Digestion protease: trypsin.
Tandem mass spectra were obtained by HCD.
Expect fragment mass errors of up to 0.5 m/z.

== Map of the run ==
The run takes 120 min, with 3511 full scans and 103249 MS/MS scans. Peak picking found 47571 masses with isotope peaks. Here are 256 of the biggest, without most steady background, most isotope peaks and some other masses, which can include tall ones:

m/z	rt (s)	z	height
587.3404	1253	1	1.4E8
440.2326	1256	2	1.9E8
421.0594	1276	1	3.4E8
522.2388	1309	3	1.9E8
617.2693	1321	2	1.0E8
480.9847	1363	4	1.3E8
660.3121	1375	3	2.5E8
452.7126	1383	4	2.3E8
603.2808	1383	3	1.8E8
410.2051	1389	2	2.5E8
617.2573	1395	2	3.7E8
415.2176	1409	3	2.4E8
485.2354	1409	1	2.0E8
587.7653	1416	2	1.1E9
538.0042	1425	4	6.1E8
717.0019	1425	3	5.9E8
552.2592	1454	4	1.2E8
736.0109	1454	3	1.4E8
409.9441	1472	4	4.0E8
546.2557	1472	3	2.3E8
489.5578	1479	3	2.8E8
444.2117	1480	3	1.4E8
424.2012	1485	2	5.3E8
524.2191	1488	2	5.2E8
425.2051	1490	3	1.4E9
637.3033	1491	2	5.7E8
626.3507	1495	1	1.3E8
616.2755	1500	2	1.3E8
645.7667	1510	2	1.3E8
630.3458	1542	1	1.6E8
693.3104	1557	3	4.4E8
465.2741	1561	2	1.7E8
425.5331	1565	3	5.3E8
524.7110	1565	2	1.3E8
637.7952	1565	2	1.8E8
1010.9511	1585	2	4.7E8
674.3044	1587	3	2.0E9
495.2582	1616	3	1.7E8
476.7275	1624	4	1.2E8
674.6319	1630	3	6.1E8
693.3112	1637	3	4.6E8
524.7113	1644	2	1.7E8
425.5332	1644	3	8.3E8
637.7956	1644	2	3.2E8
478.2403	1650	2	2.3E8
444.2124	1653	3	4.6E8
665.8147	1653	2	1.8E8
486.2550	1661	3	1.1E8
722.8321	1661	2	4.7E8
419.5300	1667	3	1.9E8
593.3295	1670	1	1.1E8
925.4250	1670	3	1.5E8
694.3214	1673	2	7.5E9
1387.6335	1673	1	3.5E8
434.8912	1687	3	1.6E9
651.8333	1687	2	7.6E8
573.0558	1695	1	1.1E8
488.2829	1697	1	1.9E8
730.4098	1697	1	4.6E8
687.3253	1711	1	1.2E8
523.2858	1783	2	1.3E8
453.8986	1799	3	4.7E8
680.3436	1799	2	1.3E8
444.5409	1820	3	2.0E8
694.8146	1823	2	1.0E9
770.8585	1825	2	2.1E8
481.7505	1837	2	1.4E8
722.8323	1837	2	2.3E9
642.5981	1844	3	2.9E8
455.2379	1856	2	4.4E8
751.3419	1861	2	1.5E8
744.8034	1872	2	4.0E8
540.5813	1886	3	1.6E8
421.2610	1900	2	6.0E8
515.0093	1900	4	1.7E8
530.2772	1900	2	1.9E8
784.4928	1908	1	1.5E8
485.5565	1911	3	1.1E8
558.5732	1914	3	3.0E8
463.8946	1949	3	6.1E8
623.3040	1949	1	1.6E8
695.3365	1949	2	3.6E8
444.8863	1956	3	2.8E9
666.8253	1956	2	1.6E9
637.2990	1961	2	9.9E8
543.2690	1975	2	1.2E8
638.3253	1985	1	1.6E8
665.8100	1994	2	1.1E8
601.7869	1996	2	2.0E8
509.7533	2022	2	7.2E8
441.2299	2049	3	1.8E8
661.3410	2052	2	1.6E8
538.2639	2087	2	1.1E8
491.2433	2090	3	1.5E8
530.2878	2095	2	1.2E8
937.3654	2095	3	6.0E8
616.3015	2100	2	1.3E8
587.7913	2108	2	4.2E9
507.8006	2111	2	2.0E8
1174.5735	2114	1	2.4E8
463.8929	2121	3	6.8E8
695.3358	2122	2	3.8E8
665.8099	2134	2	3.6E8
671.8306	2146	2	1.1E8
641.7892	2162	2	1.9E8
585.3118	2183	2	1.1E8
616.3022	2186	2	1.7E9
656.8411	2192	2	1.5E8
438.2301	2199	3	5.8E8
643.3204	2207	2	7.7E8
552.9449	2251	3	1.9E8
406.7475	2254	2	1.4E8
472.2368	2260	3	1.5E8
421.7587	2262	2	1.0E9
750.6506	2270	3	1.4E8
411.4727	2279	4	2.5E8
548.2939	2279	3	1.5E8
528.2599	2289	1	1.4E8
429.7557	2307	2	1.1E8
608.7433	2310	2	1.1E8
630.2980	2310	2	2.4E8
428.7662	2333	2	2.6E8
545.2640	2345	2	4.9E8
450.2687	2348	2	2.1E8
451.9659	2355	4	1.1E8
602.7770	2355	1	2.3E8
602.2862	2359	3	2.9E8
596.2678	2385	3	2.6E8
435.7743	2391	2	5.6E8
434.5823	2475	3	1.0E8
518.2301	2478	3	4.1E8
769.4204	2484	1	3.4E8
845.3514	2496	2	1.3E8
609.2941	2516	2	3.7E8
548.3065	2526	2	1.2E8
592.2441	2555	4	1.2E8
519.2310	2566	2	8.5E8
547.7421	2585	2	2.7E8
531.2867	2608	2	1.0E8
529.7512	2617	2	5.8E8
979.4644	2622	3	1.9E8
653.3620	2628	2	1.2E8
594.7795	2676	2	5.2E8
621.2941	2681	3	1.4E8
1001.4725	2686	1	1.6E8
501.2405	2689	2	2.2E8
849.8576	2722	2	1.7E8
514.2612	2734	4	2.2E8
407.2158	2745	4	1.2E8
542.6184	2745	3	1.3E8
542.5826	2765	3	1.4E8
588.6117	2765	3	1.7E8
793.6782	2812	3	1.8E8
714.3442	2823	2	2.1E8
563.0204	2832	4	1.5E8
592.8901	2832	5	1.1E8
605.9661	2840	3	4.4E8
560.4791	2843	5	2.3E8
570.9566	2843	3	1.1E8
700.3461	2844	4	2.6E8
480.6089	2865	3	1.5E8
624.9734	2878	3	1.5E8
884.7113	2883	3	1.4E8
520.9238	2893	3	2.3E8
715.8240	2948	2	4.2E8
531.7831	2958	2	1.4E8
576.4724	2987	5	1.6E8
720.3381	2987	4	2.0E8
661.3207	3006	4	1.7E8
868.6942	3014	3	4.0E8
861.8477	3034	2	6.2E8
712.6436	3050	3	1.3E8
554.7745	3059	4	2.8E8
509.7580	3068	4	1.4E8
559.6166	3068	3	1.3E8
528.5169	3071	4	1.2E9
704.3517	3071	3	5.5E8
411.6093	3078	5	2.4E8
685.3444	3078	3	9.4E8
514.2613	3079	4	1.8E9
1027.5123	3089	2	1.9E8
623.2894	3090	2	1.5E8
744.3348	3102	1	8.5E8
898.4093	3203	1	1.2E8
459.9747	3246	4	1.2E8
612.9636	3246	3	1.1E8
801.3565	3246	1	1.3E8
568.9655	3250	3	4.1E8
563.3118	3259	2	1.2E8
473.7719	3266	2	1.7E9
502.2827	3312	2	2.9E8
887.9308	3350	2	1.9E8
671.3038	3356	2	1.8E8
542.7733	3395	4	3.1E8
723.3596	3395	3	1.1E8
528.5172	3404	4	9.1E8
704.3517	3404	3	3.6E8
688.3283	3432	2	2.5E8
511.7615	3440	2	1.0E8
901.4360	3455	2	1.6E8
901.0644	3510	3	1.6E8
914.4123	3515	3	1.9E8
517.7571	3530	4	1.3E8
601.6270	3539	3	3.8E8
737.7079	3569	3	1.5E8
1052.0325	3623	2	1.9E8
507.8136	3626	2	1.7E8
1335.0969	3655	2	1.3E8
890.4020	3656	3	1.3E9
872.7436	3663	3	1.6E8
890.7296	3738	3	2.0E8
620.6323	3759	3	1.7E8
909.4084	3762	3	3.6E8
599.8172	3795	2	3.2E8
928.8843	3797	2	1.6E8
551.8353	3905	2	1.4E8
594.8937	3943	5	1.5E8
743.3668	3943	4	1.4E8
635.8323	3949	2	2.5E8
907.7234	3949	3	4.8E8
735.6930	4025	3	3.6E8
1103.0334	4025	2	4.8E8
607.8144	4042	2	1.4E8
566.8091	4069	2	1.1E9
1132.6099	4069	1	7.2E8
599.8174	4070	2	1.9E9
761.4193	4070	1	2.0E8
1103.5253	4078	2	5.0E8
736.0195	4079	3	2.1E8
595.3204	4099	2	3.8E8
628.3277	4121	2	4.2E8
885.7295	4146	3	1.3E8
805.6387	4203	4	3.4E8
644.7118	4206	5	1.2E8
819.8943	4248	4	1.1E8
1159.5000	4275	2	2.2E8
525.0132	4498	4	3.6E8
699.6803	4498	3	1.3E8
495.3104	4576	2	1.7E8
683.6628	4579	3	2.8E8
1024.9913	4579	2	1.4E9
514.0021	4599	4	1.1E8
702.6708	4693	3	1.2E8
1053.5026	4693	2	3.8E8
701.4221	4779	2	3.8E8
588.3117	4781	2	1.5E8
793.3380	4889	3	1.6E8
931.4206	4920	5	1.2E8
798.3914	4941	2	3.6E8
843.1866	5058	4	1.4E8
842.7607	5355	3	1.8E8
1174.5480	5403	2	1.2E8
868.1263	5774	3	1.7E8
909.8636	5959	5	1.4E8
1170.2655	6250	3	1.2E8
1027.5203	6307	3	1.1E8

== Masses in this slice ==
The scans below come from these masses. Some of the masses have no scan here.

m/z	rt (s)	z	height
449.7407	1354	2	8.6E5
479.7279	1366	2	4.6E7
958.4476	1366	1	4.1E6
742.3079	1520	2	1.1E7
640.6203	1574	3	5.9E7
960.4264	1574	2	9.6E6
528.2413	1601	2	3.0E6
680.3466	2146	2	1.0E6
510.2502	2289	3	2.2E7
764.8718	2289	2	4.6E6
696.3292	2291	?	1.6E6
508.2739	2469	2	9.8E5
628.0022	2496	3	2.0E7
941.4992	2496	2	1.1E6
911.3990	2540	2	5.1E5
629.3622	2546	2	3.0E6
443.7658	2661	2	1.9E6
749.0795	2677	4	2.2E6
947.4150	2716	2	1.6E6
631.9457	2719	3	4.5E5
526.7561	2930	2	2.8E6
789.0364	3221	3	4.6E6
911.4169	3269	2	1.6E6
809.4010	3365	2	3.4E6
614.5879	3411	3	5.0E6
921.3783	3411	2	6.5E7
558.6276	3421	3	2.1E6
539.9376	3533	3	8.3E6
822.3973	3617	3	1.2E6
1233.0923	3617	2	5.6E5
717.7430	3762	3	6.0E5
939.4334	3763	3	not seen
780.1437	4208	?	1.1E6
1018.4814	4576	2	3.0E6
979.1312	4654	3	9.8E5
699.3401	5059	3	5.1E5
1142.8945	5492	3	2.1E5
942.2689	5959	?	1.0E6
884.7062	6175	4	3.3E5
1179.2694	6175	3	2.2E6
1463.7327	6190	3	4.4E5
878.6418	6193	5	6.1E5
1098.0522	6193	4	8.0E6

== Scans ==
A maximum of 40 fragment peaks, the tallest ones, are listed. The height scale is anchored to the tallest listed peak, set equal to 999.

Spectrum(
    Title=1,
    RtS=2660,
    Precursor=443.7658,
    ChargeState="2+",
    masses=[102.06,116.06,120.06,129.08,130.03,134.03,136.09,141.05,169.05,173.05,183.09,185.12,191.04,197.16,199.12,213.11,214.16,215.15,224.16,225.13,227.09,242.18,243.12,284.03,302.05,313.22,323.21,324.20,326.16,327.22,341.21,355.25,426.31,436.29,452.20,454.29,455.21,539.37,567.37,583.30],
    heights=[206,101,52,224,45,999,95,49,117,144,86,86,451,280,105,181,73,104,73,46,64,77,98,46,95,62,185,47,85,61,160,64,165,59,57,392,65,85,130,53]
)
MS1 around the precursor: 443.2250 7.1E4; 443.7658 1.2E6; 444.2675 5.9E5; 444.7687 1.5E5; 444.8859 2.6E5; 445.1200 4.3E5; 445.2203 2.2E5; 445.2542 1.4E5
Identified fragments:
y1+ +D	134.03
y2+ +G	191.04
b2+ +KL	242.18
b3+ +V	341.21
b4+ +I	454.29
b5+ +I	567.37
y1-H2O+	116.06
y2-H2O+	173.05
y3-H2O+	302.05
b2-H2O+	224.16
b3-H2O+	323.21
b4-H2O+	436.29
a3+	313.22
a4+	426.31
a5+	539.37
b4+ 13C	455.21
Peptide call: KLVIIEGD
How sure: 99%

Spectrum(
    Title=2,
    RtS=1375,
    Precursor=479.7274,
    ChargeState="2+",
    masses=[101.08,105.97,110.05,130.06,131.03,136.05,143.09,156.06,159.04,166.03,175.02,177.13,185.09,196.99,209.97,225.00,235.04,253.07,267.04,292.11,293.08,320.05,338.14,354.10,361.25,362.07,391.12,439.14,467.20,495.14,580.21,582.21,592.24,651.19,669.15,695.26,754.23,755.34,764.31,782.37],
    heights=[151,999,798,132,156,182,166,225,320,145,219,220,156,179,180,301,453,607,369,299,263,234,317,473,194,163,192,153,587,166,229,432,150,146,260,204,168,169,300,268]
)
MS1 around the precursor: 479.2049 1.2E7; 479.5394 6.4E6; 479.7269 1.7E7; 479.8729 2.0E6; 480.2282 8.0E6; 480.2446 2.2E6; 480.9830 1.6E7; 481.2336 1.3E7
Identified fragments:
y1+ +S	105.97
y2+ +A	177.13
b3+ +ISH	338.14
b4+ +E	467.20
b5+ +L	580.21
b6+ +D	695.26
b7+ +S	782.37
y2-H2O+	159.04
b3-H2O+	320.05
b7-H2O+	764.31
immonium H	110.05
Peptide call: ISHELDSAS
How sure: 99%

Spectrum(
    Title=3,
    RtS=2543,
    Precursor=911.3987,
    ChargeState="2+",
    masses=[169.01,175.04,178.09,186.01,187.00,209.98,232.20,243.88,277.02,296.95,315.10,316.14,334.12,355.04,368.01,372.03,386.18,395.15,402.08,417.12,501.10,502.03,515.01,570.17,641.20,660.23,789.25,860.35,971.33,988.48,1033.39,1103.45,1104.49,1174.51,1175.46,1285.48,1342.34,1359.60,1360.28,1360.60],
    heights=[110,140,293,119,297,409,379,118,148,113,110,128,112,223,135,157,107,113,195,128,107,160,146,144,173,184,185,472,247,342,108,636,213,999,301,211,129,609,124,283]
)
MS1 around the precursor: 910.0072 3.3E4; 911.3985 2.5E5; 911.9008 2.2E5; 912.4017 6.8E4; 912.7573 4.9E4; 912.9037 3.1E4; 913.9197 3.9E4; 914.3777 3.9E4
Identified fragments:
y1+ +R	175.04
y2+ +G	232.20
y4+ +AV	402.08
y6+ +EE	660.23
y7+ +E	789.25
y8+ +A	860.35
y9+ +Q	988.48
y10+ +D	1103.45
y11+ +A	1174.51
y13+ +GQ	1359.60
b2+ +EG	187.00
b3+ +F	334.12
b10+	1033.39
y9-NH3+	971.33
y12-NH3+	1285.48
b2-H2O+	169.01
b3-H2O+	316.14
b5-H2O+	502.03
y10+ 13C	1104.49
y11+ 13C	1175.46
Peptide call: EGFEGQADQAEEEAVGR
How sure: 99%

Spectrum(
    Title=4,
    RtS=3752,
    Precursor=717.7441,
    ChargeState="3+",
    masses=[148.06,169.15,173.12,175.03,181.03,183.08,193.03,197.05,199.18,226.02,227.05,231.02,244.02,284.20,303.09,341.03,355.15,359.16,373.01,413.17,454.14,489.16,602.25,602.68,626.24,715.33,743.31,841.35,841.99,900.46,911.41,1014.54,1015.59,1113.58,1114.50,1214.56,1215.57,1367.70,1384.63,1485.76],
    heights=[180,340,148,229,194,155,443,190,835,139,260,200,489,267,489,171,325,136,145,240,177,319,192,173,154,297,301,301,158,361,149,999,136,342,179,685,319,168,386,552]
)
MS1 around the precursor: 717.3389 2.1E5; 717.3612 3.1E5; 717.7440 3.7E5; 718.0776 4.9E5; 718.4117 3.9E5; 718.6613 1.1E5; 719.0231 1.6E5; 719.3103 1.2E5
Identified fragments:
y1+ +R	175.03
y2+ +K	303.09
y4+ +GE	489.16
y5+ +I	602.25
y6+ +I	715.33
y8+ +GQ	900.46
y9+ +N	1014.54
y10+ +V	1113.58
y11+ +T	1214.56
y13+ +GL	1384.63
y14+ +T	1485.76
y14++	743.31
y16++ +PV	841.35
b2+ +LI	227.05
b3+ +Q	355.15
b5++ +DP	284.20
b12++	626.24
y13-NH3+	1367.70
a2+	199.18
y9+ 13C	1015.59
y10+ 13C	1114.50
y11+ 13C	1215.57
Peptide call: LIQDPVTGLTVNGQIIGEKR
How sure: 99%

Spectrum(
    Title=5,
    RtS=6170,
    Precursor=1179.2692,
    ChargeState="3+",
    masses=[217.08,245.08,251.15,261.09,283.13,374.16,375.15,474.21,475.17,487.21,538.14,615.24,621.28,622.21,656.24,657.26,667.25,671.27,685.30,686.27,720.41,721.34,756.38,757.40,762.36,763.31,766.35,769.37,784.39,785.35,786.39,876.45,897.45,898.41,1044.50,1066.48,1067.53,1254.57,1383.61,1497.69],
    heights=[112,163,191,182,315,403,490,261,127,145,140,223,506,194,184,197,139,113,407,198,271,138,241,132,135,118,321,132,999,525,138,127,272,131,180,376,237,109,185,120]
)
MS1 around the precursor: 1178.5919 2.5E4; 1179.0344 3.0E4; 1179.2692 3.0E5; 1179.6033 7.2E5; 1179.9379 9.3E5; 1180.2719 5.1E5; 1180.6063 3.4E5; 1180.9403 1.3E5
Identified fragments:
y2+ +NK	261.09
y3+ +N	375.15
y4+ +V	474.21
y5+ +F	621.28
y10+	1254.57
y11+ +E	1383.61
b2+ +LH	251.15
b5+ +TDA	538.14
b6+ +F	685.30
b7+ +V	784.39
b10+ +PGQ	1066.48
b12++ +PF	656.24
b6-H2O+	667.25
b7-H2O+	766.35
a6+	657.26
a7+	756.38
y6+ or b13++	720.41
y5+ 13C	622.21
b6+ 13C	686.27
b7+ 13C	785.35
b10+ 13C	1067.53
Peptide call: LHTDAFVPGQPFELQFLVLENEYQVFVNNK
How sure: 90%

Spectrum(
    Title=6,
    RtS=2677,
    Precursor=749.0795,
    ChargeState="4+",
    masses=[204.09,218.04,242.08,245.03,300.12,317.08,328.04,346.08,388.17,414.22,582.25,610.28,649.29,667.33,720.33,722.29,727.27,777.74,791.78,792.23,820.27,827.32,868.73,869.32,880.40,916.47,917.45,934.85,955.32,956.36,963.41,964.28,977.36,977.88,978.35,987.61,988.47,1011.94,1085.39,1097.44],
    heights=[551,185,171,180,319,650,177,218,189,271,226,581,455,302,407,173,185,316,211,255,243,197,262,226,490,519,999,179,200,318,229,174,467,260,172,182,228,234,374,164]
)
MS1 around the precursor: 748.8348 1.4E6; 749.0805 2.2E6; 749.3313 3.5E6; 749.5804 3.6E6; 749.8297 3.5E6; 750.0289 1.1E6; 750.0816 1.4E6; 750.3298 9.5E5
Identified fragments:
y2+ +GK	204.09
y4+ +AL	388.17
y6+ +TC(+57.02)	649.29
y7+ +A	720.33
y8+ +C(+57.02)	880.40
y10+ +GC(+57.02)	1097.44
y17++	955.32
b5+	610.28
b6+ +G	667.33
b7+ +C(+57.02)	827.32
b8+ +E	956.36
b9+ +E	1085.39
b12++ +LVR	727.27
b13++ +E	792.23
b15++ +PG	868.73
b17++ +C(+57.02)G	977.36
a5+	582.25
b2-NH3+ or y3-NH3+	300.12
b2+ or y3+	317.08
b3+ or b7++	414.22
Peptide call: C(+57.02)RPPVGC(+57.02)EELVREPGC(+57.02)GC(+57.02)C(+57.02)ATC(+57.02)ALGK
How sure: 99%

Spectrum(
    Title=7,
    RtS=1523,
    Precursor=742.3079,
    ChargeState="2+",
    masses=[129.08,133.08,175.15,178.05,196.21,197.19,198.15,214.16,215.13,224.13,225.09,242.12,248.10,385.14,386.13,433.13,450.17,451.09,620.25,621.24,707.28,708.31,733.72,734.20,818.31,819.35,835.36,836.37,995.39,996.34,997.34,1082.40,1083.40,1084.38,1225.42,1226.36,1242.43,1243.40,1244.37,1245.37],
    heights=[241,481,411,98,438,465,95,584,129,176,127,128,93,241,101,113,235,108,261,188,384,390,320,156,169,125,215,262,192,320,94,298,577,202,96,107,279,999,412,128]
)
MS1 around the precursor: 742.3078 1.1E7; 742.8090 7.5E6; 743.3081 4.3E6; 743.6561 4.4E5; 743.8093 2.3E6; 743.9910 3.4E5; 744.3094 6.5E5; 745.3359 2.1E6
Identified fragments:
y1+ +R	175.15
y3+ +C(+57.02)D	450.17
y5+ +GI	620.25
y6+ +S	707.28
y7+ +Q	835.36
y8+ +C(+57.02)	995.39
y9+ +S	1082.40
y10+ +C(+57.02)	1242.43
b2+ +QI	242.12
y3-NH3+	433.13
y7-NH3+	818.31
y10-NH3+	1225.42
b2-H2O+	224.13
b3-NH3+	385.14
a2+	214.16
prec-H2O++	733.72
Peptide call: QIC(+57.02)SC(+57.02)QSGIC(+57.02)DR
How sure: 99%

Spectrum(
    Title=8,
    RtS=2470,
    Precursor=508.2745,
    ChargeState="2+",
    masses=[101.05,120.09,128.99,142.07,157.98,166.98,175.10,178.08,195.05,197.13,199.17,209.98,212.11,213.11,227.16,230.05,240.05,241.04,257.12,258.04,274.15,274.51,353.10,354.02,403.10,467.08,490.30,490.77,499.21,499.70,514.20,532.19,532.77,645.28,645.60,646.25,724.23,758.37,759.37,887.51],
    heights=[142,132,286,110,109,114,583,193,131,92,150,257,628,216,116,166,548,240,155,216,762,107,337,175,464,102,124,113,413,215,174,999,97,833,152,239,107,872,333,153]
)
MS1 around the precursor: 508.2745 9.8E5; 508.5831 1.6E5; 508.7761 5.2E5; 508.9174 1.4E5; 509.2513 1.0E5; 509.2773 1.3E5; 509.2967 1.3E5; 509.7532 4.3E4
Identified fragments:
y1+ +R	175.10
y2+ +V	274.15
y3+ +E	403.10
y4+ +E	532.19
y5+ +L	645.28
y6+ +L	758.37
y7+ +E	887.51
b2+ +QE	258.04
y1-NH3+	157.98
y2-NH3+	257.12
y4-H2O+	514.20
b2-H2O+	240.05
b3-H2O+	353.10
b6-H2O+	724.23
a1+	101.05
a2+	230.05
prec-H2O++	499.21
y6+ 13C	759.37
Peptide call: QELLEEVR
How sure: 99%

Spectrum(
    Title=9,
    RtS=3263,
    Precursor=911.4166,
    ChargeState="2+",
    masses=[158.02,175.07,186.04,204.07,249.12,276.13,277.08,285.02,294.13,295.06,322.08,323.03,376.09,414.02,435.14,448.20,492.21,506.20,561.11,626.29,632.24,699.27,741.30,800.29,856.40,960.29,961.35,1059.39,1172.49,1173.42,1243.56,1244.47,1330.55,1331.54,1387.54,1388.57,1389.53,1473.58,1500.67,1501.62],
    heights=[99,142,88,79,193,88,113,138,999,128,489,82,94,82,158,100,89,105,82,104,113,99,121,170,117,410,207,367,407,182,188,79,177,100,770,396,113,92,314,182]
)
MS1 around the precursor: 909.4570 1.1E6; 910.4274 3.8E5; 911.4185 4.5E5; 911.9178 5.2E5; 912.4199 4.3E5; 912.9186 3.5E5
Identified fragments:
y1+ +R	175.07
y4+ +GGS	376.09
y6+ +C(+57.02)Y	699.27
y7+ +T	800.29
y8+ +C(+57.02)	960.29
y9+ +V	1059.39
y10+ +L	1172.49
y11+ +A	1243.56
y12+ +S	1330.55
y13+ +G	1387.54
y14+ +L	1500.67
b2+ +(+57.02)-TY	322.08
b3+ +L	435.14
b4+ +G	492.21
y1-NH3+	158.02
b5-H2O+	561.11
b6-H2O+	632.24
a2+	294.13
y8+ 13C	961.35
y10+ 13C	1173.42
y11+ 13C	1244.47
y12+ 13C	1331.54
y13+ 13C	1388.57
y14+ 13C	1501.62
Peptide call: (+57.02)-TYLGSALVC(+57.02)TC(+57.02)YGGSR
How sure: 50%

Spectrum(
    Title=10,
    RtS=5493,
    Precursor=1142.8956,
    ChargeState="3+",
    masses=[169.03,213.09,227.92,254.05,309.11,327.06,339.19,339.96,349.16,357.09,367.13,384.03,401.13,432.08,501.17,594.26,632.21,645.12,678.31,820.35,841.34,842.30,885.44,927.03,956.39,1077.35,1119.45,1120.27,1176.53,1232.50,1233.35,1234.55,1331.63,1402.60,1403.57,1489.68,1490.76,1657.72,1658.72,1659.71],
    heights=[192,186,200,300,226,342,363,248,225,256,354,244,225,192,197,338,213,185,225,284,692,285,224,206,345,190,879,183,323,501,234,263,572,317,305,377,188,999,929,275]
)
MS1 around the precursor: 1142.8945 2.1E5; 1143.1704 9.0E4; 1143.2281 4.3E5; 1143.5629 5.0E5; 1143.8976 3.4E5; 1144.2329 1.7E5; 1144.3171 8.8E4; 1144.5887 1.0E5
Identified fragments:
y3+ +PER	401.13
y5+ +YN	678.31
y6+ +Y	841.34
y7+ +D	956.39
y8+ +Y	1119.45
y9+ +L	1232.50
y10+ +V	1331.63
y11+ +A	1402.60
y12+ +S	1489.68
y14+ +PA	1657.72
b8+	820.35
b10+ +QE	1077.35
b11+ +V	1176.53
b17++	885.44
b6-H2O+	632.21
y6+ 13C	842.30
y8+ 13C	1120.27
y9+ 13C	1233.35
y11+ 13C	1403.57
y12+ 13C	1490.76
y14+ 13C	1658.72
Peptide call: EC(+57.02)VGFGAVQEVPVGLVQPASAVLYDYYNPER
How sure: 90%

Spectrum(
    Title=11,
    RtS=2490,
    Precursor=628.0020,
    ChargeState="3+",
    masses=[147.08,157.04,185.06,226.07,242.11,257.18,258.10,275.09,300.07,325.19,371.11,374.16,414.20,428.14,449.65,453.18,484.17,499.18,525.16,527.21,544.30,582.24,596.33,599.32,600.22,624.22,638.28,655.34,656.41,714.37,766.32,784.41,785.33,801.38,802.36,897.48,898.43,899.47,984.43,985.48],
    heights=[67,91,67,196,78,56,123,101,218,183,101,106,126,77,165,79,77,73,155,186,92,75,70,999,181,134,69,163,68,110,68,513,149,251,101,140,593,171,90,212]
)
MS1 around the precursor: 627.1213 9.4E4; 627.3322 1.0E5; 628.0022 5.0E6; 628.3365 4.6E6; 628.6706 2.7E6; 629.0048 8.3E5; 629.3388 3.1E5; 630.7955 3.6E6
Identified fragments:
y1+ +K	147.08
y2+ +Q	275.09
y3+ +V	374.16
y5+ +PQ	599.32
y6+ +D	714.37
y7+ +S	801.38
y8+ +P	898.43
y9+ +S	985.48
b4+	414.20
b5+ +L	527.21
b6+ +Q	655.34
b7+ +E	784.41
b8+ +L	897.48
b9+ +S	984.43
y2-NH3+	258.10
y5-NH3+	582.24
b6-NH3+	638.28
b7-H2O+	766.32
y8++ or b8++	449.65
y5+ 13C	600.22
b6+ 13C	656.41
b7+ 13C	785.33
y7+ 13C	802.36
y8+ 13C	899.47
Peptide call: KVGELQELSPSDPQVQK
How sure: 99%

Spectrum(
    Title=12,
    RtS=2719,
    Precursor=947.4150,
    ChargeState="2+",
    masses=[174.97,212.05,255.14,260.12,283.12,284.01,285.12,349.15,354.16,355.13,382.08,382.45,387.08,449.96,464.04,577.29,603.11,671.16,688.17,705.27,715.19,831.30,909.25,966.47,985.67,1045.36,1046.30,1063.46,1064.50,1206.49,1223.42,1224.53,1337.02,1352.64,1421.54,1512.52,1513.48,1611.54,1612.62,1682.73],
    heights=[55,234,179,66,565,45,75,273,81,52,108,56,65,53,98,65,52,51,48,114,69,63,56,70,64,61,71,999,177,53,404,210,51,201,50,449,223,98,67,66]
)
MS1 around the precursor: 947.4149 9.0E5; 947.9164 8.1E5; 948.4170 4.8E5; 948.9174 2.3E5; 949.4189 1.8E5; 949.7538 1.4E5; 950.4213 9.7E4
Identified fragments:
y1+ +R	174.97
y3+ +SS	349.15
y4+ +D	464.04
y5+ +L	577.29
y6+ +Q	705.27
y8+ +GF	909.25
y9+ +G	966.47
y10+ +P	1063.46
y11+ +C(+57.02)	1223.42
y12+ +E	1352.64
y13+ +C(+57.02)	1512.52
y14+ +V	1611.54
y15+ +A	1682.73
b3+ +PGG	212.05
b4+ +A	283.12
b5+ +V	382.08
b7+ +C(+57.02)E	671.16
b8+ +C(+57.02)	831.30
y6-NH3+	688.17
y10-H2O+	1045.36
y10-NH3+	1046.30
y11-NH3+	1206.49
a4+	255.14
a5+	354.16
y10+ 13C	1064.50
y11+ 13C	1224.53
y13+ 13C	1513.48
y14+ 13C	1612.62
Peptide call: PGGAVC(+57.02)EC(+57.02)PGGFQLDSSR
How sure: 99%

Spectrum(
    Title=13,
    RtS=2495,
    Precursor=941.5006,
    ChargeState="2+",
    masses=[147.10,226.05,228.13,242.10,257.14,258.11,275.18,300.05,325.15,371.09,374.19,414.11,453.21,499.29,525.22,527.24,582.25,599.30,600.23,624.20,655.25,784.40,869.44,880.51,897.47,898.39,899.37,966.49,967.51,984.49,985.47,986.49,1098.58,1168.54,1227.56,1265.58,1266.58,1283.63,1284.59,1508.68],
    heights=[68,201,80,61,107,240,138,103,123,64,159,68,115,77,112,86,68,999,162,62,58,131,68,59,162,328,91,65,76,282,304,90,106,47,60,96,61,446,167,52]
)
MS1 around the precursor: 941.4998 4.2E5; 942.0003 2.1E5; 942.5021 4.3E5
The same neutral mass as scan 11, at another charge and at about the same time. Recurring here: scan 11's b8+, b9+, y1+, y2+, y3+, y5+, y8+ and y9+.
Identified fragments:
y1+ +K	147.10
y2+ +Q	275.18
y3+ +V	374.19
y5+ +PQ	599.30
y8+ +PSD	898.39
y9+ +S	985.47
y10+ +L	1098.58
y11+ +E	1227.56
b2+ +KV	228.13
b4+ +GE	414.11
b5+ +L	527.24
b6+ +Q	655.25
b7+ +E	784.40
b8+ +L	897.47
b9+ +S	984.49
b11+ +PS	1168.54
b12+ +D	1283.63
b14+ +PQ	1508.68
y2-NH3+	258.11
y5-NH3+	582.25
b9-H2O+	966.49
b12-H2O+	1265.58
a5+	499.29
a8+	869.44
a3+ or y2-H2O+	257.14
y5+ 13C	600.23
y8+ 13C	899.37
y9+ 13C	986.49
b12+ 13C	1284.59
Peptide call: KVGELQELSPSDPQVQK
How sure: 99%

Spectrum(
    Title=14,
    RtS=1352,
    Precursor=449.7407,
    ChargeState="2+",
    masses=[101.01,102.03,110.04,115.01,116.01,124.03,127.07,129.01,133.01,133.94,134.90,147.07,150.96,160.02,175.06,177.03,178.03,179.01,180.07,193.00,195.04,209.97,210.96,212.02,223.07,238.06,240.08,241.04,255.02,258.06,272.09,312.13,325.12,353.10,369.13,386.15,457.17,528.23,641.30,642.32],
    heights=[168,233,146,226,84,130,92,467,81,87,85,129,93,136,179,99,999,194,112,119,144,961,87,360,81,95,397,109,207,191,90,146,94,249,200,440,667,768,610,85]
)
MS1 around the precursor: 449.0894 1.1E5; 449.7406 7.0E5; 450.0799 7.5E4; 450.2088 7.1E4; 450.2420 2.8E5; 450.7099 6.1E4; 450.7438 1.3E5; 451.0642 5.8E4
Identified fragments:
y1+ +R	175.06
y2+ +P	272.09
y4+ +GG	386.15
y5+ +A	457.17
y6+ +A	528.23
y7+ +L	641.30
b2+ +EQ	258.06
y3-NH3+	312.13
y4-NH3+	369.13
b2-H2O+	240.08
b3-H2O+	353.10
a1+	102.03
y7+ 13C	642.32
Peptide call: EQLAAGGPR
How sure: 99%

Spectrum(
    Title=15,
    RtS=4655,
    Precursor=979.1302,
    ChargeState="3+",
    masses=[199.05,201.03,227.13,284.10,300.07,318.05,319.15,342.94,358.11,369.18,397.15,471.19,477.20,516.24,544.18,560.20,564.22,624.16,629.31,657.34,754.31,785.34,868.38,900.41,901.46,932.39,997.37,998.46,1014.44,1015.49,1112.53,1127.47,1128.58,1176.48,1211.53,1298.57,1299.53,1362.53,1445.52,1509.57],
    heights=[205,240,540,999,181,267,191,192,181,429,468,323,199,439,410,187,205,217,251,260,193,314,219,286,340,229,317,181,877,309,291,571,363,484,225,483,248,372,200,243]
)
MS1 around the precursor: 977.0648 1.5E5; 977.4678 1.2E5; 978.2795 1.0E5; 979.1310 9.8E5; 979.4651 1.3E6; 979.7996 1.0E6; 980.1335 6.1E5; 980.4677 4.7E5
Identified fragments:
y3+ +TAK	319.15
y5+ +SA	477.20
y6+ +M(+15.99)	624.16
y9+ +NGH	932.39
y11+ +DE	1176.48
y13+ +SV	1362.53
y14+ +F	1509.57
b2+ +PE	227.13
b3+ +G	284.10
b4+ +L	397.15
b5+ +F	544.18
b6+ +L	657.34
b7+ +Q	785.34
b8+ +D	900.41
b9+ +N	1014.44
b10+ +I	1127.47
b10++	564.22
y2-NH3+	201.03
b9-NH3+	997.37
a2+	199.05
a4+	369.18
a5+	516.24
a6+	629.31
b9-NH3+ 13C	998.46
b9+ 13C	1015.49
b10+ 13C	1128.58
Peptide call: PEGLFLQDNIVAEFSVDENGHM(+15.99)SATAK
How sure: 99%

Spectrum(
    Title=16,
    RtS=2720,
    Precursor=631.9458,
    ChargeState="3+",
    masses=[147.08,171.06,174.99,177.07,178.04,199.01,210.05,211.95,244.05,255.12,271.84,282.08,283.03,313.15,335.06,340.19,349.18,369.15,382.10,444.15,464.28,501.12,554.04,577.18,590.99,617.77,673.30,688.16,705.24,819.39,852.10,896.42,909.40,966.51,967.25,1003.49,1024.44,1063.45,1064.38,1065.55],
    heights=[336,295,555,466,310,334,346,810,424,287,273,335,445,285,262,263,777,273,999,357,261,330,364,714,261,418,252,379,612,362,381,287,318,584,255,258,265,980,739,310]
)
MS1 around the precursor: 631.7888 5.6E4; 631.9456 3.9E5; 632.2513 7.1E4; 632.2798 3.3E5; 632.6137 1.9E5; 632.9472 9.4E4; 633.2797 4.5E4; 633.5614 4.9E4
Same neutral mass as scan 12, in a different charge state and at about the same time. The peaks in common include that scan's b5+, y1+, y3+, y5+, y6+, y8+, y9+ and y10+.
Identified fragments:
y1+ +R	174.99
y3+ +SS	349.18
y5+ +LD	577.18
y6+ +Q	705.24
y8+ +GF	909.40
y9+ +G	966.51
y10+ +P	1063.45
b3+ +PGG	211.95
b4+ +A	283.03
b5+ +V	382.10
b10-H2O+	967.25
a4+	255.12
y4+ or b9++	464.28
y10+ 13C	1064.38
Peptide call: PGGAVC(+57.02)EC(+57.02)PGGFQLDSSR
How sure: 99%

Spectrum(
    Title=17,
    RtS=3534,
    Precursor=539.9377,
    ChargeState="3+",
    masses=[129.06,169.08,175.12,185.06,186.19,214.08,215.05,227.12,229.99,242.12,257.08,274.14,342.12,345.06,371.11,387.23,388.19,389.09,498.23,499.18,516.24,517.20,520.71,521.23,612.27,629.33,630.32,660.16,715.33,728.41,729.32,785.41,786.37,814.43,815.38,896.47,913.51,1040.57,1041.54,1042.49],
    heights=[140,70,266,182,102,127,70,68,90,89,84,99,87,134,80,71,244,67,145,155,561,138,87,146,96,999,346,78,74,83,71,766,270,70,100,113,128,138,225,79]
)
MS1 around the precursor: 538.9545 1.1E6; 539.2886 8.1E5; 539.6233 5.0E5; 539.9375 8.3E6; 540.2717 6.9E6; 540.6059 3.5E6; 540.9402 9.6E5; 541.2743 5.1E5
Identified fragments:
y1+ +R	175.12
y2+ +V	274.14
y3+ +N	388.19
y4+ +Q	516.24
y5+ +L	629.33
y6+ +V	728.41
y7+ +G	785.41
y8+ +Q	913.51
y2-NH3+	257.08
y3-NH3+	371.11
y4-H2O+	498.23
y4-NH3+	499.18
y5-NH3+	612.27
y8-NH3+	896.47
y3+ 13C	389.09
y4+ 13C	517.20
y5+ 13C	630.32
y7+ 13C	786.37
Peptide call: DVNDNFQGVLQNVR
How sure: 99%

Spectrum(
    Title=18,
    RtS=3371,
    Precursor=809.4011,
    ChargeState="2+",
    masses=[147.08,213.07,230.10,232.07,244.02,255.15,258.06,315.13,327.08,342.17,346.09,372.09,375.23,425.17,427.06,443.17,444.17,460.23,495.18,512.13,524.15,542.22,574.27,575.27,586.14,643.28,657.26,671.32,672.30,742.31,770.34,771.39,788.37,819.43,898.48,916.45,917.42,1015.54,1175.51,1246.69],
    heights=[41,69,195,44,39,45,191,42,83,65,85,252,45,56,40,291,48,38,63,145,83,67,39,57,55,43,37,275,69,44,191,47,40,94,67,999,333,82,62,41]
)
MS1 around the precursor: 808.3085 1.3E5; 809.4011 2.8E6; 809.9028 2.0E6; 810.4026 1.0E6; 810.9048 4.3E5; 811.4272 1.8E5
Identified fragments:
y1+ +K	147.08
y3+ +EV	375.23
y7+	819.43
y8+ +P	916.45
y9+ +V	1015.54
y10+ +C(+57.02)	1175.51
y11+ +A	1246.69
b2+ +(+57.02)-AE	258.06
b3+ +N	372.09
b4+ +A	443.17
y8-H2O+	898.48
b4-H2O+	425.17
b5-NH3+	586.14
a2+	230.10
b4+ 13C	444.17
y8+ 13C	917.42
Peptide call: (+57.02)-AENAC(+57.02)VPPFTVEVK
How sure: 65%
Not ruled out: AE(+57.02)NAC(+57.02)VPPFTVEVK (confidence 10%)
The site of the modification is ambiguous.

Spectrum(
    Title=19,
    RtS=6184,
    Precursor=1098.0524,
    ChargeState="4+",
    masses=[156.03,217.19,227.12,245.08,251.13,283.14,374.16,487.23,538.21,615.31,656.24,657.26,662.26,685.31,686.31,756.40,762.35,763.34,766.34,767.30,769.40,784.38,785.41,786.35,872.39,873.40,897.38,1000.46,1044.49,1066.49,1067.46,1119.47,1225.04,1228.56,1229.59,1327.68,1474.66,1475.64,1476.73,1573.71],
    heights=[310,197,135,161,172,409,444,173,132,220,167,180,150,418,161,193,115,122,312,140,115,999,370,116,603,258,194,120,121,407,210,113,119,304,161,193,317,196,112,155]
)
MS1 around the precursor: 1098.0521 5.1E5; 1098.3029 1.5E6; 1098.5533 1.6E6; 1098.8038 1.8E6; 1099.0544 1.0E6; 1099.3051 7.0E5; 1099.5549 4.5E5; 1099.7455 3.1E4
Against scan 5, the neutral mass is about 853.39 Da heavier. Shared peaks include that scan's b2+, b5+, b6+, b7+, b10+ and b12++. Shifted by that mass: that scan's y3+ to 1228.56 (y10+ here), y4+ to 1327.68 (y11+ here), y5+ to 1474.66 (y12+ here).
Identified fragments:
y1+ +H	156.03
y2+ +A	227.12
y3+ +F	374.16
y5+ +C(+57.02)Q	662.26
y7+ +PI	872.39
y8+ +K	1000.46
y10+ +NN	1228.56
y11+ +V	1327.68
y12+ +F	1474.66
y13+ +V	1573.71
y18++	1119.47
y20++ +VL	1225.04
b2+ +LH	251.13
b5+ +TDA	538.21
b6+ +F	685.31
b7+ +V	784.38
b10+ +PGQ	1066.49
b12++ +PF	656.24
b7-H2O+	766.34
a6+	657.26
a7+	756.40
b6+ 13C	686.31
b7-H2O+ 13C	767.30
b7+ 13C	785.41
y7+ 13C	873.40
b10+ 13C	1067.46
y10+ 13C	1229.59
Peptide call: LHTDAFVPGQPFELQFLVLENEYQVFVNNKPIC(+57.02)QFAH
How sure: 99%

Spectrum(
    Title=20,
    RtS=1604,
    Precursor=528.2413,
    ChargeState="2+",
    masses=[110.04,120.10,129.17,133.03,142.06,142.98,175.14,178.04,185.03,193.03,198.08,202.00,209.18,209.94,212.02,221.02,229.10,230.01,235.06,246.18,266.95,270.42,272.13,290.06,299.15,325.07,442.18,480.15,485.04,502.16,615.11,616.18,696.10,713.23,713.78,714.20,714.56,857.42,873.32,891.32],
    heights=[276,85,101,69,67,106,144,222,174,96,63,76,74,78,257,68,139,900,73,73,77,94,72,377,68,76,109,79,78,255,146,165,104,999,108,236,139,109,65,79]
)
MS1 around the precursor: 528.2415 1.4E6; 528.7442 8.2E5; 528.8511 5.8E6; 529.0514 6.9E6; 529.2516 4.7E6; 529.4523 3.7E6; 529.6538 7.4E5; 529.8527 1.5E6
Identified fragments:
y1+ +R	175.14
y2+ +D	290.06
y4+ +PD	502.16
y5+ +N	616.18
y6+ +P	713.23
b2+ +DN	230.01
y2-H2O+	272.13
b2-H2O+	212.02
b3-H2O+	325.07
a2+	202.00
Peptide call: DNLPNPDDR
How sure: 99%

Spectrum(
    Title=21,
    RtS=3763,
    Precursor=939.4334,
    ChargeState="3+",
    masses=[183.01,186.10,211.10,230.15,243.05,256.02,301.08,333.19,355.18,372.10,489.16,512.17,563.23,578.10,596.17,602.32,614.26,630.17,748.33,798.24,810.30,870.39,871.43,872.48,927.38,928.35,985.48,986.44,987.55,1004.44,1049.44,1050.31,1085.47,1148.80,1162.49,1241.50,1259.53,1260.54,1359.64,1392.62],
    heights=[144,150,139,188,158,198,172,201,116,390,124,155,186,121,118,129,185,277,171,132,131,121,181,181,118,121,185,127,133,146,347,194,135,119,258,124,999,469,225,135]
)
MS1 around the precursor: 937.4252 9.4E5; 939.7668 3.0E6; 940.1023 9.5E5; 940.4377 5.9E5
Identified fragments:
y2+ +WK	333.19
y4+ +DD	563.23
y6+ +GQ	748.33
y9+ +GED	1049.44
y10+ +L	1162.49
y11+ +P	1259.53
y11++	630.17
b3+ +DGQ	301.08
b4+ +A	372.10
b6+ +LE	614.26
b8+ +LA	798.24
y11-H2O+	1241.50
b6-H2O+	596.17
y9+ 13C	1050.31
y11+ 13C	1260.54
Peptide call: DGQALELADSTQTQVPLGEDGQDDWK
How sure: 90%

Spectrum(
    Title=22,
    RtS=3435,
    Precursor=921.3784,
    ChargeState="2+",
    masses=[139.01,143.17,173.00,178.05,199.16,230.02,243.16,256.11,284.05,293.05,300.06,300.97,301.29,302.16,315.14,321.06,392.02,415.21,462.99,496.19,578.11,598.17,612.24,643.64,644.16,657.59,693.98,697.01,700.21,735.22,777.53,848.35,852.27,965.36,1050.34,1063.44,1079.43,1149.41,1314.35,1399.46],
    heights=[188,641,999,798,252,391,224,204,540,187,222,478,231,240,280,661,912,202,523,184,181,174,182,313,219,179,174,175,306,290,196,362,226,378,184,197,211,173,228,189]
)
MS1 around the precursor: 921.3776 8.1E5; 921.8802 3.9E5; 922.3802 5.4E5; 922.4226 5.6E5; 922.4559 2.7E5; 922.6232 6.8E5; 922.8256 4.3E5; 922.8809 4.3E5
Identified fragments:
y2+ +GP	173.00
y4+ +LE	415.21
y10+	1149.41
b2+ +C(+57.02)C(+57.02)	321.06
b3+ +A	392.02
b4+ +A	462.99
b5+ +D	578.11
b11+	1314.35
b11++	657.59
y3-H2O+	284.05
a2+	293.05
a12+	1399.46
Peptide call: C(+57.02)C(+57.02)AADDKEGC(+57.02)FLLEGP
How sure: 99%

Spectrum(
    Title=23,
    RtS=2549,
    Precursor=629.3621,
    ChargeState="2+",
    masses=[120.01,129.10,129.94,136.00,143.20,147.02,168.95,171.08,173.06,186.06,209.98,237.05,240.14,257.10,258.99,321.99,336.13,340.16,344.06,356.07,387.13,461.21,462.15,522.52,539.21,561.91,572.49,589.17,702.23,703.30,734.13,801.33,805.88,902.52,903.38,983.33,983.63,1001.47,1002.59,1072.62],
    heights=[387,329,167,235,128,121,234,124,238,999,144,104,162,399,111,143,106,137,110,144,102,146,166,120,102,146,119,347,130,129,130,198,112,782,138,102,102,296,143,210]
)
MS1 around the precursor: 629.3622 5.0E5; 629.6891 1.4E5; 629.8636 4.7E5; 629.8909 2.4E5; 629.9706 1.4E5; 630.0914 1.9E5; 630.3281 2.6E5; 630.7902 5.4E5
Identified fragments:
y1+ +K	147.02
y4+ +NTV	461.21
y5+ +Q	589.17
y6+ +L	702.23
y7+ +V	801.33
y8+ +T	902.52
y9+ +V	1001.47
y10+ +A	1072.62
b2+ +GQ	186.06
b3+ +A	257.10
b4+ +V	356.07
y1-H2O+	129.10
b2-NH3+	168.95
b3-NH3+	240.14
b6-NH3+	539.21
y8+ 13C	903.38
y9+ 13C	1002.59
Peptide call: GQAVTVLQNTVK
How sure: 99%

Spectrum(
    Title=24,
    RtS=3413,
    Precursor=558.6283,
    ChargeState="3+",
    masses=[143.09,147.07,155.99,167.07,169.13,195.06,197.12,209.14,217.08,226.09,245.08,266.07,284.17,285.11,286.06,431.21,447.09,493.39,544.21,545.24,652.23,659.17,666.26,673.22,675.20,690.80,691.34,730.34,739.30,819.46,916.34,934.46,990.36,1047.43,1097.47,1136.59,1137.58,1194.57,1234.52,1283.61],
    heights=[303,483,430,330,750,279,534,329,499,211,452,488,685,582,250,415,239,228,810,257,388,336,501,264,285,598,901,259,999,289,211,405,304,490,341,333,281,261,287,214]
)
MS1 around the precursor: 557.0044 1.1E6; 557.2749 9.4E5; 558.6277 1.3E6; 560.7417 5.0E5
Identified fragments:
y1+ +K	147.07
y2+ +H	284.17
y3+ +F	431.21
y4+ +I	544.21
y5+ +F	691.34
y6+ +K	819.46
y7+ +D	934.46
y9+ +SD	1136.59
y10+ +F	1283.61
y11++ +P	690.80
y12++ +P	739.30
y12+++	493.39
b2+ +VP	197.12
y12-H2O++	730.34
a2+	169.13
a3+ or y2-H2O+	266.07
y4+ 13C	545.24
y9+ 13C	1137.58
Peptide call: VPPPFSDDKFIFHK
How sure: 99%

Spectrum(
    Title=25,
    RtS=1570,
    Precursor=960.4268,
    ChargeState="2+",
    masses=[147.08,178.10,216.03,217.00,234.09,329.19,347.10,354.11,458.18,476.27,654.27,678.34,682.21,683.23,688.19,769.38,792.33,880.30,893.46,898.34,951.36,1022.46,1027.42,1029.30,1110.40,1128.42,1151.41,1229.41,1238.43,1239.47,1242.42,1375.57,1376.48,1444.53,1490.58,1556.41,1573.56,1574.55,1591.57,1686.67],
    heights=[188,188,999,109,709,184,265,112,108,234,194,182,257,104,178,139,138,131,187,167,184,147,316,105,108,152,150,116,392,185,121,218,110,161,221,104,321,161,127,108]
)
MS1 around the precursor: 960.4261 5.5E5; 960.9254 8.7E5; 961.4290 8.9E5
Identified fragments:
y1+ +K	147.08
y2+ +S	234.09
y3+ +L	347.10
y4+ +E	476.27
y6+ +SD	678.34
y7+ +N	792.33
y8+ +T	893.46
y9+ +E	1022.46
y10+ +E	1151.41
y11+ +S	1238.43
y12+ +H	1375.57
y12++	688.19
y13+ +D	1490.58
y14+ +T	1591.57
b2+ +SQ	216.03
b6+	682.21
b7+ +S	769.38
b8+ +E	898.34
b9+ +E	1027.42
b10+ +T	1128.42
b11+ +N	1242.42
b13+ +SD	1444.53
b14+ +E	1573.56
b15+ +L	1686.67
y4-H2O+	458.18
b8-H2O+	880.30
b10-H2O+	1110.40
a6+	654.27
b3+ or y3-H2O+	329.19
prec-H2O++	951.36
b6+ 13C	683.23
y11+ 13C	1239.47
y12+ 13C	1376.48
Peptide call: SQLTDHSEETNSDELSK
How sure: 99%

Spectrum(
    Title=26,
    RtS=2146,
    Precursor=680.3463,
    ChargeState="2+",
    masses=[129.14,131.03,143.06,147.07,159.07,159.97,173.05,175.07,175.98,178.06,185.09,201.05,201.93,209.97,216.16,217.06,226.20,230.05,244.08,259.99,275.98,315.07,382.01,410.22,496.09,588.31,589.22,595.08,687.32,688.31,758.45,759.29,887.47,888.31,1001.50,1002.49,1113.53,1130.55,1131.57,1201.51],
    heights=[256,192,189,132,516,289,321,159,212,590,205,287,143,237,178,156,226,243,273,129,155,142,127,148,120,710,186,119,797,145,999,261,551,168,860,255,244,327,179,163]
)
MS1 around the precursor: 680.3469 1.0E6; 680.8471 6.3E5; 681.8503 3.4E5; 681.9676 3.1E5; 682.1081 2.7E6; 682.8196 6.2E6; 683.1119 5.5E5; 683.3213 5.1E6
Identified fragments:
y1+ +R	175.07
y5+	588.31
y6+ +V	687.32
y7+ +A	758.45
y8+ +E	887.47
y9+ +N	1001.50
y10+ +E	1130.55
y11+ +A	1201.51
b2+ +SA	159.07
b3+ +A	230.05
y10-NH3+	1113.53
a2+	131.03
y5+ 13C	589.22
y6+ 13C	688.31
y7+ 13C	759.29
y8+ 13C	888.31
y9+ 13C	1002.49
y10+ 13C	1131.57
Peptide call: SAAENEAVTQLAR
How sure: 99%

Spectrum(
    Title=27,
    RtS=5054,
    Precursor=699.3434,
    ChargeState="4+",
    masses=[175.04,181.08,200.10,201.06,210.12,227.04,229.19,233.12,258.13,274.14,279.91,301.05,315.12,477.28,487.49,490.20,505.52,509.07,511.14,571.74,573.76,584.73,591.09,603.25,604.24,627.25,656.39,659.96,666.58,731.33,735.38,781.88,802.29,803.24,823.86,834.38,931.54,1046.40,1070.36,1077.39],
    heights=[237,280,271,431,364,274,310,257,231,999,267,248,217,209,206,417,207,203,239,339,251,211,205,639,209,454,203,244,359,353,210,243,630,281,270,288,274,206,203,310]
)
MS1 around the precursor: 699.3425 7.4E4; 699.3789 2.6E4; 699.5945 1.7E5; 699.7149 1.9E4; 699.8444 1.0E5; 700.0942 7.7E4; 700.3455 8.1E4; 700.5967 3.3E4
Identified fragments:
y5+	505.52
y11+	1046.40
b9++	509.07
y15++ or b21+++	731.33
b17++ or a8+	931.54
Peptide call: SKGH(+57.02)YEVTGSDDETGKLQGSGVSLASK
How sure: 15%
Not ruled out: SKGHYE(+57.02)VTGSDDETGKLQGSGVSLASK (confidence 5%); SKGHYEVTGSDD(+57.02)ETGKLQGSGVSLASK (confidence 5%)
The site of the modification is ambiguous.

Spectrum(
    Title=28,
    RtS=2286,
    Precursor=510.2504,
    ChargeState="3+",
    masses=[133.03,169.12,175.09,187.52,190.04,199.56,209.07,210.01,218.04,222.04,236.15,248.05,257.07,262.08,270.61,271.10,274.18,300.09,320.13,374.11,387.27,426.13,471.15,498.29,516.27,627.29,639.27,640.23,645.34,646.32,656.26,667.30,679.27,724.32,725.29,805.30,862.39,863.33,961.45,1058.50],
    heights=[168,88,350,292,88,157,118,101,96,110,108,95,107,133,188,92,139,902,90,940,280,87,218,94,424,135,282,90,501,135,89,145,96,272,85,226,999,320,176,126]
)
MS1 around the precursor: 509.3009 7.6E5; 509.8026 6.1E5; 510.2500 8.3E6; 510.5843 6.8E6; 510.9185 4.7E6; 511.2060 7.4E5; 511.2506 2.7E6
Identified fragments:
y1+ +R	175.09
y2+ +V	274.18
y3+ +L	387.27
y4+ +E	516.27
y5+ +E	645.34
y6+ +C(+57.02)	805.30
y7+ +G	862.39
y8+ +V	961.45
y9+ +P	1058.50
y11++ +RP	656.26
b1+ +(+57.02)-C(+57.02)	218.04
b2+ +R	374.11
b2++	187.52
b3+ +P	471.15
b3++	236.15
b5+ +PV	667.30
b6+ +G	724.32
y2-NH3+	257.07
y5-H2O+	627.29
a1+	190.04
a5+	639.27
y4-H2O+ or b8-H2O++	498.29
y5+ 13C	646.32
b6+ 13C	725.29
y7+ 13C	863.33
Peptide call: (+57.02)-C(+57.02)RPPVGC(+57.02)EELVR
How sure: 90%

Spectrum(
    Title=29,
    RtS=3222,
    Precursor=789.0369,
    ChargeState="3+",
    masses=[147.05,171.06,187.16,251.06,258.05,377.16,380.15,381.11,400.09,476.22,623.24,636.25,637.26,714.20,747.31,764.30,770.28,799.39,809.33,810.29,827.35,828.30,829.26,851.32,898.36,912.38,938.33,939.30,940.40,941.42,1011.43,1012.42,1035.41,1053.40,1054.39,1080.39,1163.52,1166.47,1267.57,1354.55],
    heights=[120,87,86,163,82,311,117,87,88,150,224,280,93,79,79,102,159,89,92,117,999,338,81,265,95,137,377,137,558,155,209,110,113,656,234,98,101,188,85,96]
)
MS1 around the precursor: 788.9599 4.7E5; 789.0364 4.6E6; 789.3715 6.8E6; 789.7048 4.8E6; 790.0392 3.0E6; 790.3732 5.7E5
Identified fragments:
y1+ +K	147.05
y3+ +TE	377.16
y4+ +V	476.22
y5+ +C(+57.02)	636.25
y6+ +Q	764.30
y7+ +S	851.32
y8+ +S	938.33
y9+ +D	1053.40
y10+ +L	1166.47
y11+ +T	1267.57
y12+ +S	1354.55
b2+ +LH	251.06
b3+ +E	380.15
b5+ +NE	623.24
b6+ +F	770.28
b7+ +G	827.35
b8+ +I	940.40
b9+ +A	1011.43
b13++	714.20
y2-H2O+	258.05
y6-NH3+	747.31
y9-H2O+	1035.41
b7-H2O+	809.33
b7-NH3+	810.29
a8+	912.38
y5+ 13C	637.26
b7+ 13C	828.30
y8+ 13C	939.30
b8+ 13C	941.42
b9+ 13C	1012.42
y9+ 13C	1054.39
Peptide call: LHENEFGIASTLDSSQC(+57.02)VTEK
How sure: 99%

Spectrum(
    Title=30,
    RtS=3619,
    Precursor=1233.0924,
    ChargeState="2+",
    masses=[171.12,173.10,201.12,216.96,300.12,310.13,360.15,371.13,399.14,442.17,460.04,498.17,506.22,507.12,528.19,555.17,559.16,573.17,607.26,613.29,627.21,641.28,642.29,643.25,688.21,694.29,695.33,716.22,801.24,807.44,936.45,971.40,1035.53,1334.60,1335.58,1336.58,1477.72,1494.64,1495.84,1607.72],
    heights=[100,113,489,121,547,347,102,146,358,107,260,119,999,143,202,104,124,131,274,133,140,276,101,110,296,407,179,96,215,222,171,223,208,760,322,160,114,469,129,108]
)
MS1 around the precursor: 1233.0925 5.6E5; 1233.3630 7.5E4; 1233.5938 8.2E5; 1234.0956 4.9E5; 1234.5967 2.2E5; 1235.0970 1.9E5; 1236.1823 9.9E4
Identified fragments:
y2+ +YK	310.13
y4+ +PV	506.22
y5+ +T	607.26
y6+ +S	694.29
y7+ +I	807.44
y8+ +E	936.45
y9+ +V	1035.53
y12+ +PSD	1334.60
y13+ +C(+57.02)	1494.64
y14+ +I	1607.72
b2+ +AE	201.12
b3+ +V	300.12
b4+ +V	399.14
b9+	971.40
y13-NH3+	1477.72
a2+	173.10
a4+	371.13
a7+	716.22
y4+ 13C	507.12
y6+ 13C	695.33
y12+ 13C	1335.58
y13+ 13C	1495.84
Peptide call: AEVVSEENIC(+57.02)PSDVEISTPVYK
How sure: 99%

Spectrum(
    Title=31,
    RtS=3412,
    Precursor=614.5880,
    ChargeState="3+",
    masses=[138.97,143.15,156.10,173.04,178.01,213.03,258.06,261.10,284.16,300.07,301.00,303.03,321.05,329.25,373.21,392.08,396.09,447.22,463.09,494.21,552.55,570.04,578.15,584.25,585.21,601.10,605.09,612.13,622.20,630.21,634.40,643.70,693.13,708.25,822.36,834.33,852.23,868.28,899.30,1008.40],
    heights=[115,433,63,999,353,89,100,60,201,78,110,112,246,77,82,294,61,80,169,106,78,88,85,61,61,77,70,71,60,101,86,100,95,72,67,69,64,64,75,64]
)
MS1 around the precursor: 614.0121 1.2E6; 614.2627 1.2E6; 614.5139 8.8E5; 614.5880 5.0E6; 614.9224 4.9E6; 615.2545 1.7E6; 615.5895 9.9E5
Same neutral mass as scan 22, in a different charge state and at about the same time. Shared peaks include scan 22's b2+, b3+, b4+, b5+ and y2+.
Identified fragments:
y2+ +GP	173.04
b2+ +C(+57.02)C(+57.02)	321.05
b3+ +A	392.08
b4+ +A	463.09
b5+ +D	578.15
b6+ +D	693.13
b10++	584.25
y3-H2O+	284.16
y3-NH3++	143.15
b2-H2O+	303.03
Peptide call: C(+57.02)C(+57.02)AADDKEGC(+57.02)FLLEGP
How sure: 90%

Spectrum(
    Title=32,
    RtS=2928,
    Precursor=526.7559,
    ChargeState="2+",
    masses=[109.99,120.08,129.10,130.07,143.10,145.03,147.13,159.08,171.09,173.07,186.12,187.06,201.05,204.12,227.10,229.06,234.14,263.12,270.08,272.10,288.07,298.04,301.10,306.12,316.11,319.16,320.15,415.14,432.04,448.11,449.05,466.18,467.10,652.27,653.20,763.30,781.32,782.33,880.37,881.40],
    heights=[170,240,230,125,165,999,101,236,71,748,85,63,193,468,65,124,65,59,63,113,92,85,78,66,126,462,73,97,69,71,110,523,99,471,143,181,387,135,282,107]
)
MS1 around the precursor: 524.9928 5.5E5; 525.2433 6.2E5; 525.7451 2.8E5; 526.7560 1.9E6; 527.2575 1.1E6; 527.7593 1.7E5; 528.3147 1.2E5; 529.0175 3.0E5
Identified fragments:
y1+ +K	147.13
y2+ +G	204.12
y3+ +D	319.16
y4+ +F	466.18
y5+ +W	652.27
y6+ +E	781.32
y7+ +V	880.37
b2+ +TA	173.07
b3+ +V	272.10
y1-H2O+	129.10
y2-H2O+	186.12
y3-H2O+	301.10
y4-H2O+	448.11
y6-H2O+	763.30
a2+	145.03
immonium F	120.08
immonium W	159.08
y4+ 13C	467.10
y5+ 13C	653.20
y6+ 13C	782.33
y7+ 13C	881.40
Peptide call: TAVEWFDGK
How sure: 99%

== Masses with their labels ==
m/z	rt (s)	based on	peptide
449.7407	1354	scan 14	EQLAAGGPR
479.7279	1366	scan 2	ISHELDSAS
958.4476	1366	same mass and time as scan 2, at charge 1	ISHELDSAS
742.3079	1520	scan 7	QIC(+57.02)SC(+57.02)QSGIC(+57.02)DR
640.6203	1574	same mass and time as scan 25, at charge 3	SQLTDHSEETNSDELSK
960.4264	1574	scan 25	SQLTDHSEETNSDELSK
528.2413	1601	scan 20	DNLPNPDDR
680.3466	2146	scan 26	SAAENEAVTQLAR
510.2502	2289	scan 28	(+57.02)-C(+57.02)RPPVGC(+57.02)EELVR
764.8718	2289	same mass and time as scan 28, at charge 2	(+57.02)-C(+57.02)RPPVGC(+57.02)EELVR
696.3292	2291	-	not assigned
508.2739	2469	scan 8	QELLEEVR
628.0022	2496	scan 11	KVGELQELSPSDPQVQK
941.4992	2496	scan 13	KVGELQELSPSDPQVQK
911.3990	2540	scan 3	EGFEGQADQAEEEAVGR
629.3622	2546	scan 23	GQAVTVLQNTVK
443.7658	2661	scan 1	KLVIIEGD
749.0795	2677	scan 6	C(+57.02)RPPVGC(+57.02)EELVREPGC(+57.02)GC(+57.02)C(+57.02)ATC(+57.02)ALGK
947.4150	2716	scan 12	PGGAVC(+57.02)EC(+57.02)PGGFQLDSSR
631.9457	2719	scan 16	PGGAVC(+57.02)EC(+57.02)PGGFQLDSSR
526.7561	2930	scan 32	TAVEWFDGK
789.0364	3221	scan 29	LHENEFGIASTLDSSQC(+57.02)VTEK
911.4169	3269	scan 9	(+57.02)-TYLGSALVC(+57.02)TC(+57.02)YGGSR (uncertain)
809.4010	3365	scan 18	(+57.02)-AENAC(+57.02)VPPFTVEVK (uncertain)
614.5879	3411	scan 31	C(+57.02)C(+57.02)AADDKEGC(+57.02)FLLEGP
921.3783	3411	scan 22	C(+57.02)C(+57.02)AADDKEGC(+57.02)FLLEGP
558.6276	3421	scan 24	VPPPFSDDKFIFHK
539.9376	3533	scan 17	DVNDNFQGVLQNVR
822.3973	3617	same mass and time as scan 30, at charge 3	AEVVSEENIC(+57.02)PSDVEISTPVYK
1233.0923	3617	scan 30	AEVVSEENIC(+57.02)PSDVEISTPVYK
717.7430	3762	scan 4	LIQDPVTGLTVNGQIIGEKR
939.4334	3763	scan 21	DGQALELADSTQTQVPLGEDGQDDWK
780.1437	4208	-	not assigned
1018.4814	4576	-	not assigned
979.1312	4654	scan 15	PEGLFLQDNIVAEFSVDENGHM(+15.99)SATAK
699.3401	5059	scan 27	SKGH(+57.02)YEVTGSDDETGKLQGSGVSLASK (only a guess)
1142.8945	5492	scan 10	EC(+57.02)VGFGAVQEVPVGLVQPASAVLYDYYNPER
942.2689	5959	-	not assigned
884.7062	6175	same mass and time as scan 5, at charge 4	LHTDAFVPGQPFELQFLVLENEYQVFVNNK
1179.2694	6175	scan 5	LHTDAFVPGQPFELQFLVLENEYQVFVNNK
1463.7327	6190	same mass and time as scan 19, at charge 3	LHTDAFVPGQPFELQFLVLENEYQVFVNNKPIC(+57.02)QFAH
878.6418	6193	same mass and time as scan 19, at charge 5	LHTDAFVPGQPFELQFLVLENEYQVFVNNKPIC(+57.02)QFAH
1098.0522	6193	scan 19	LHTDAFVPGQPFELQFLVLENEYQVFVNNKPIC(+57.02)QFAH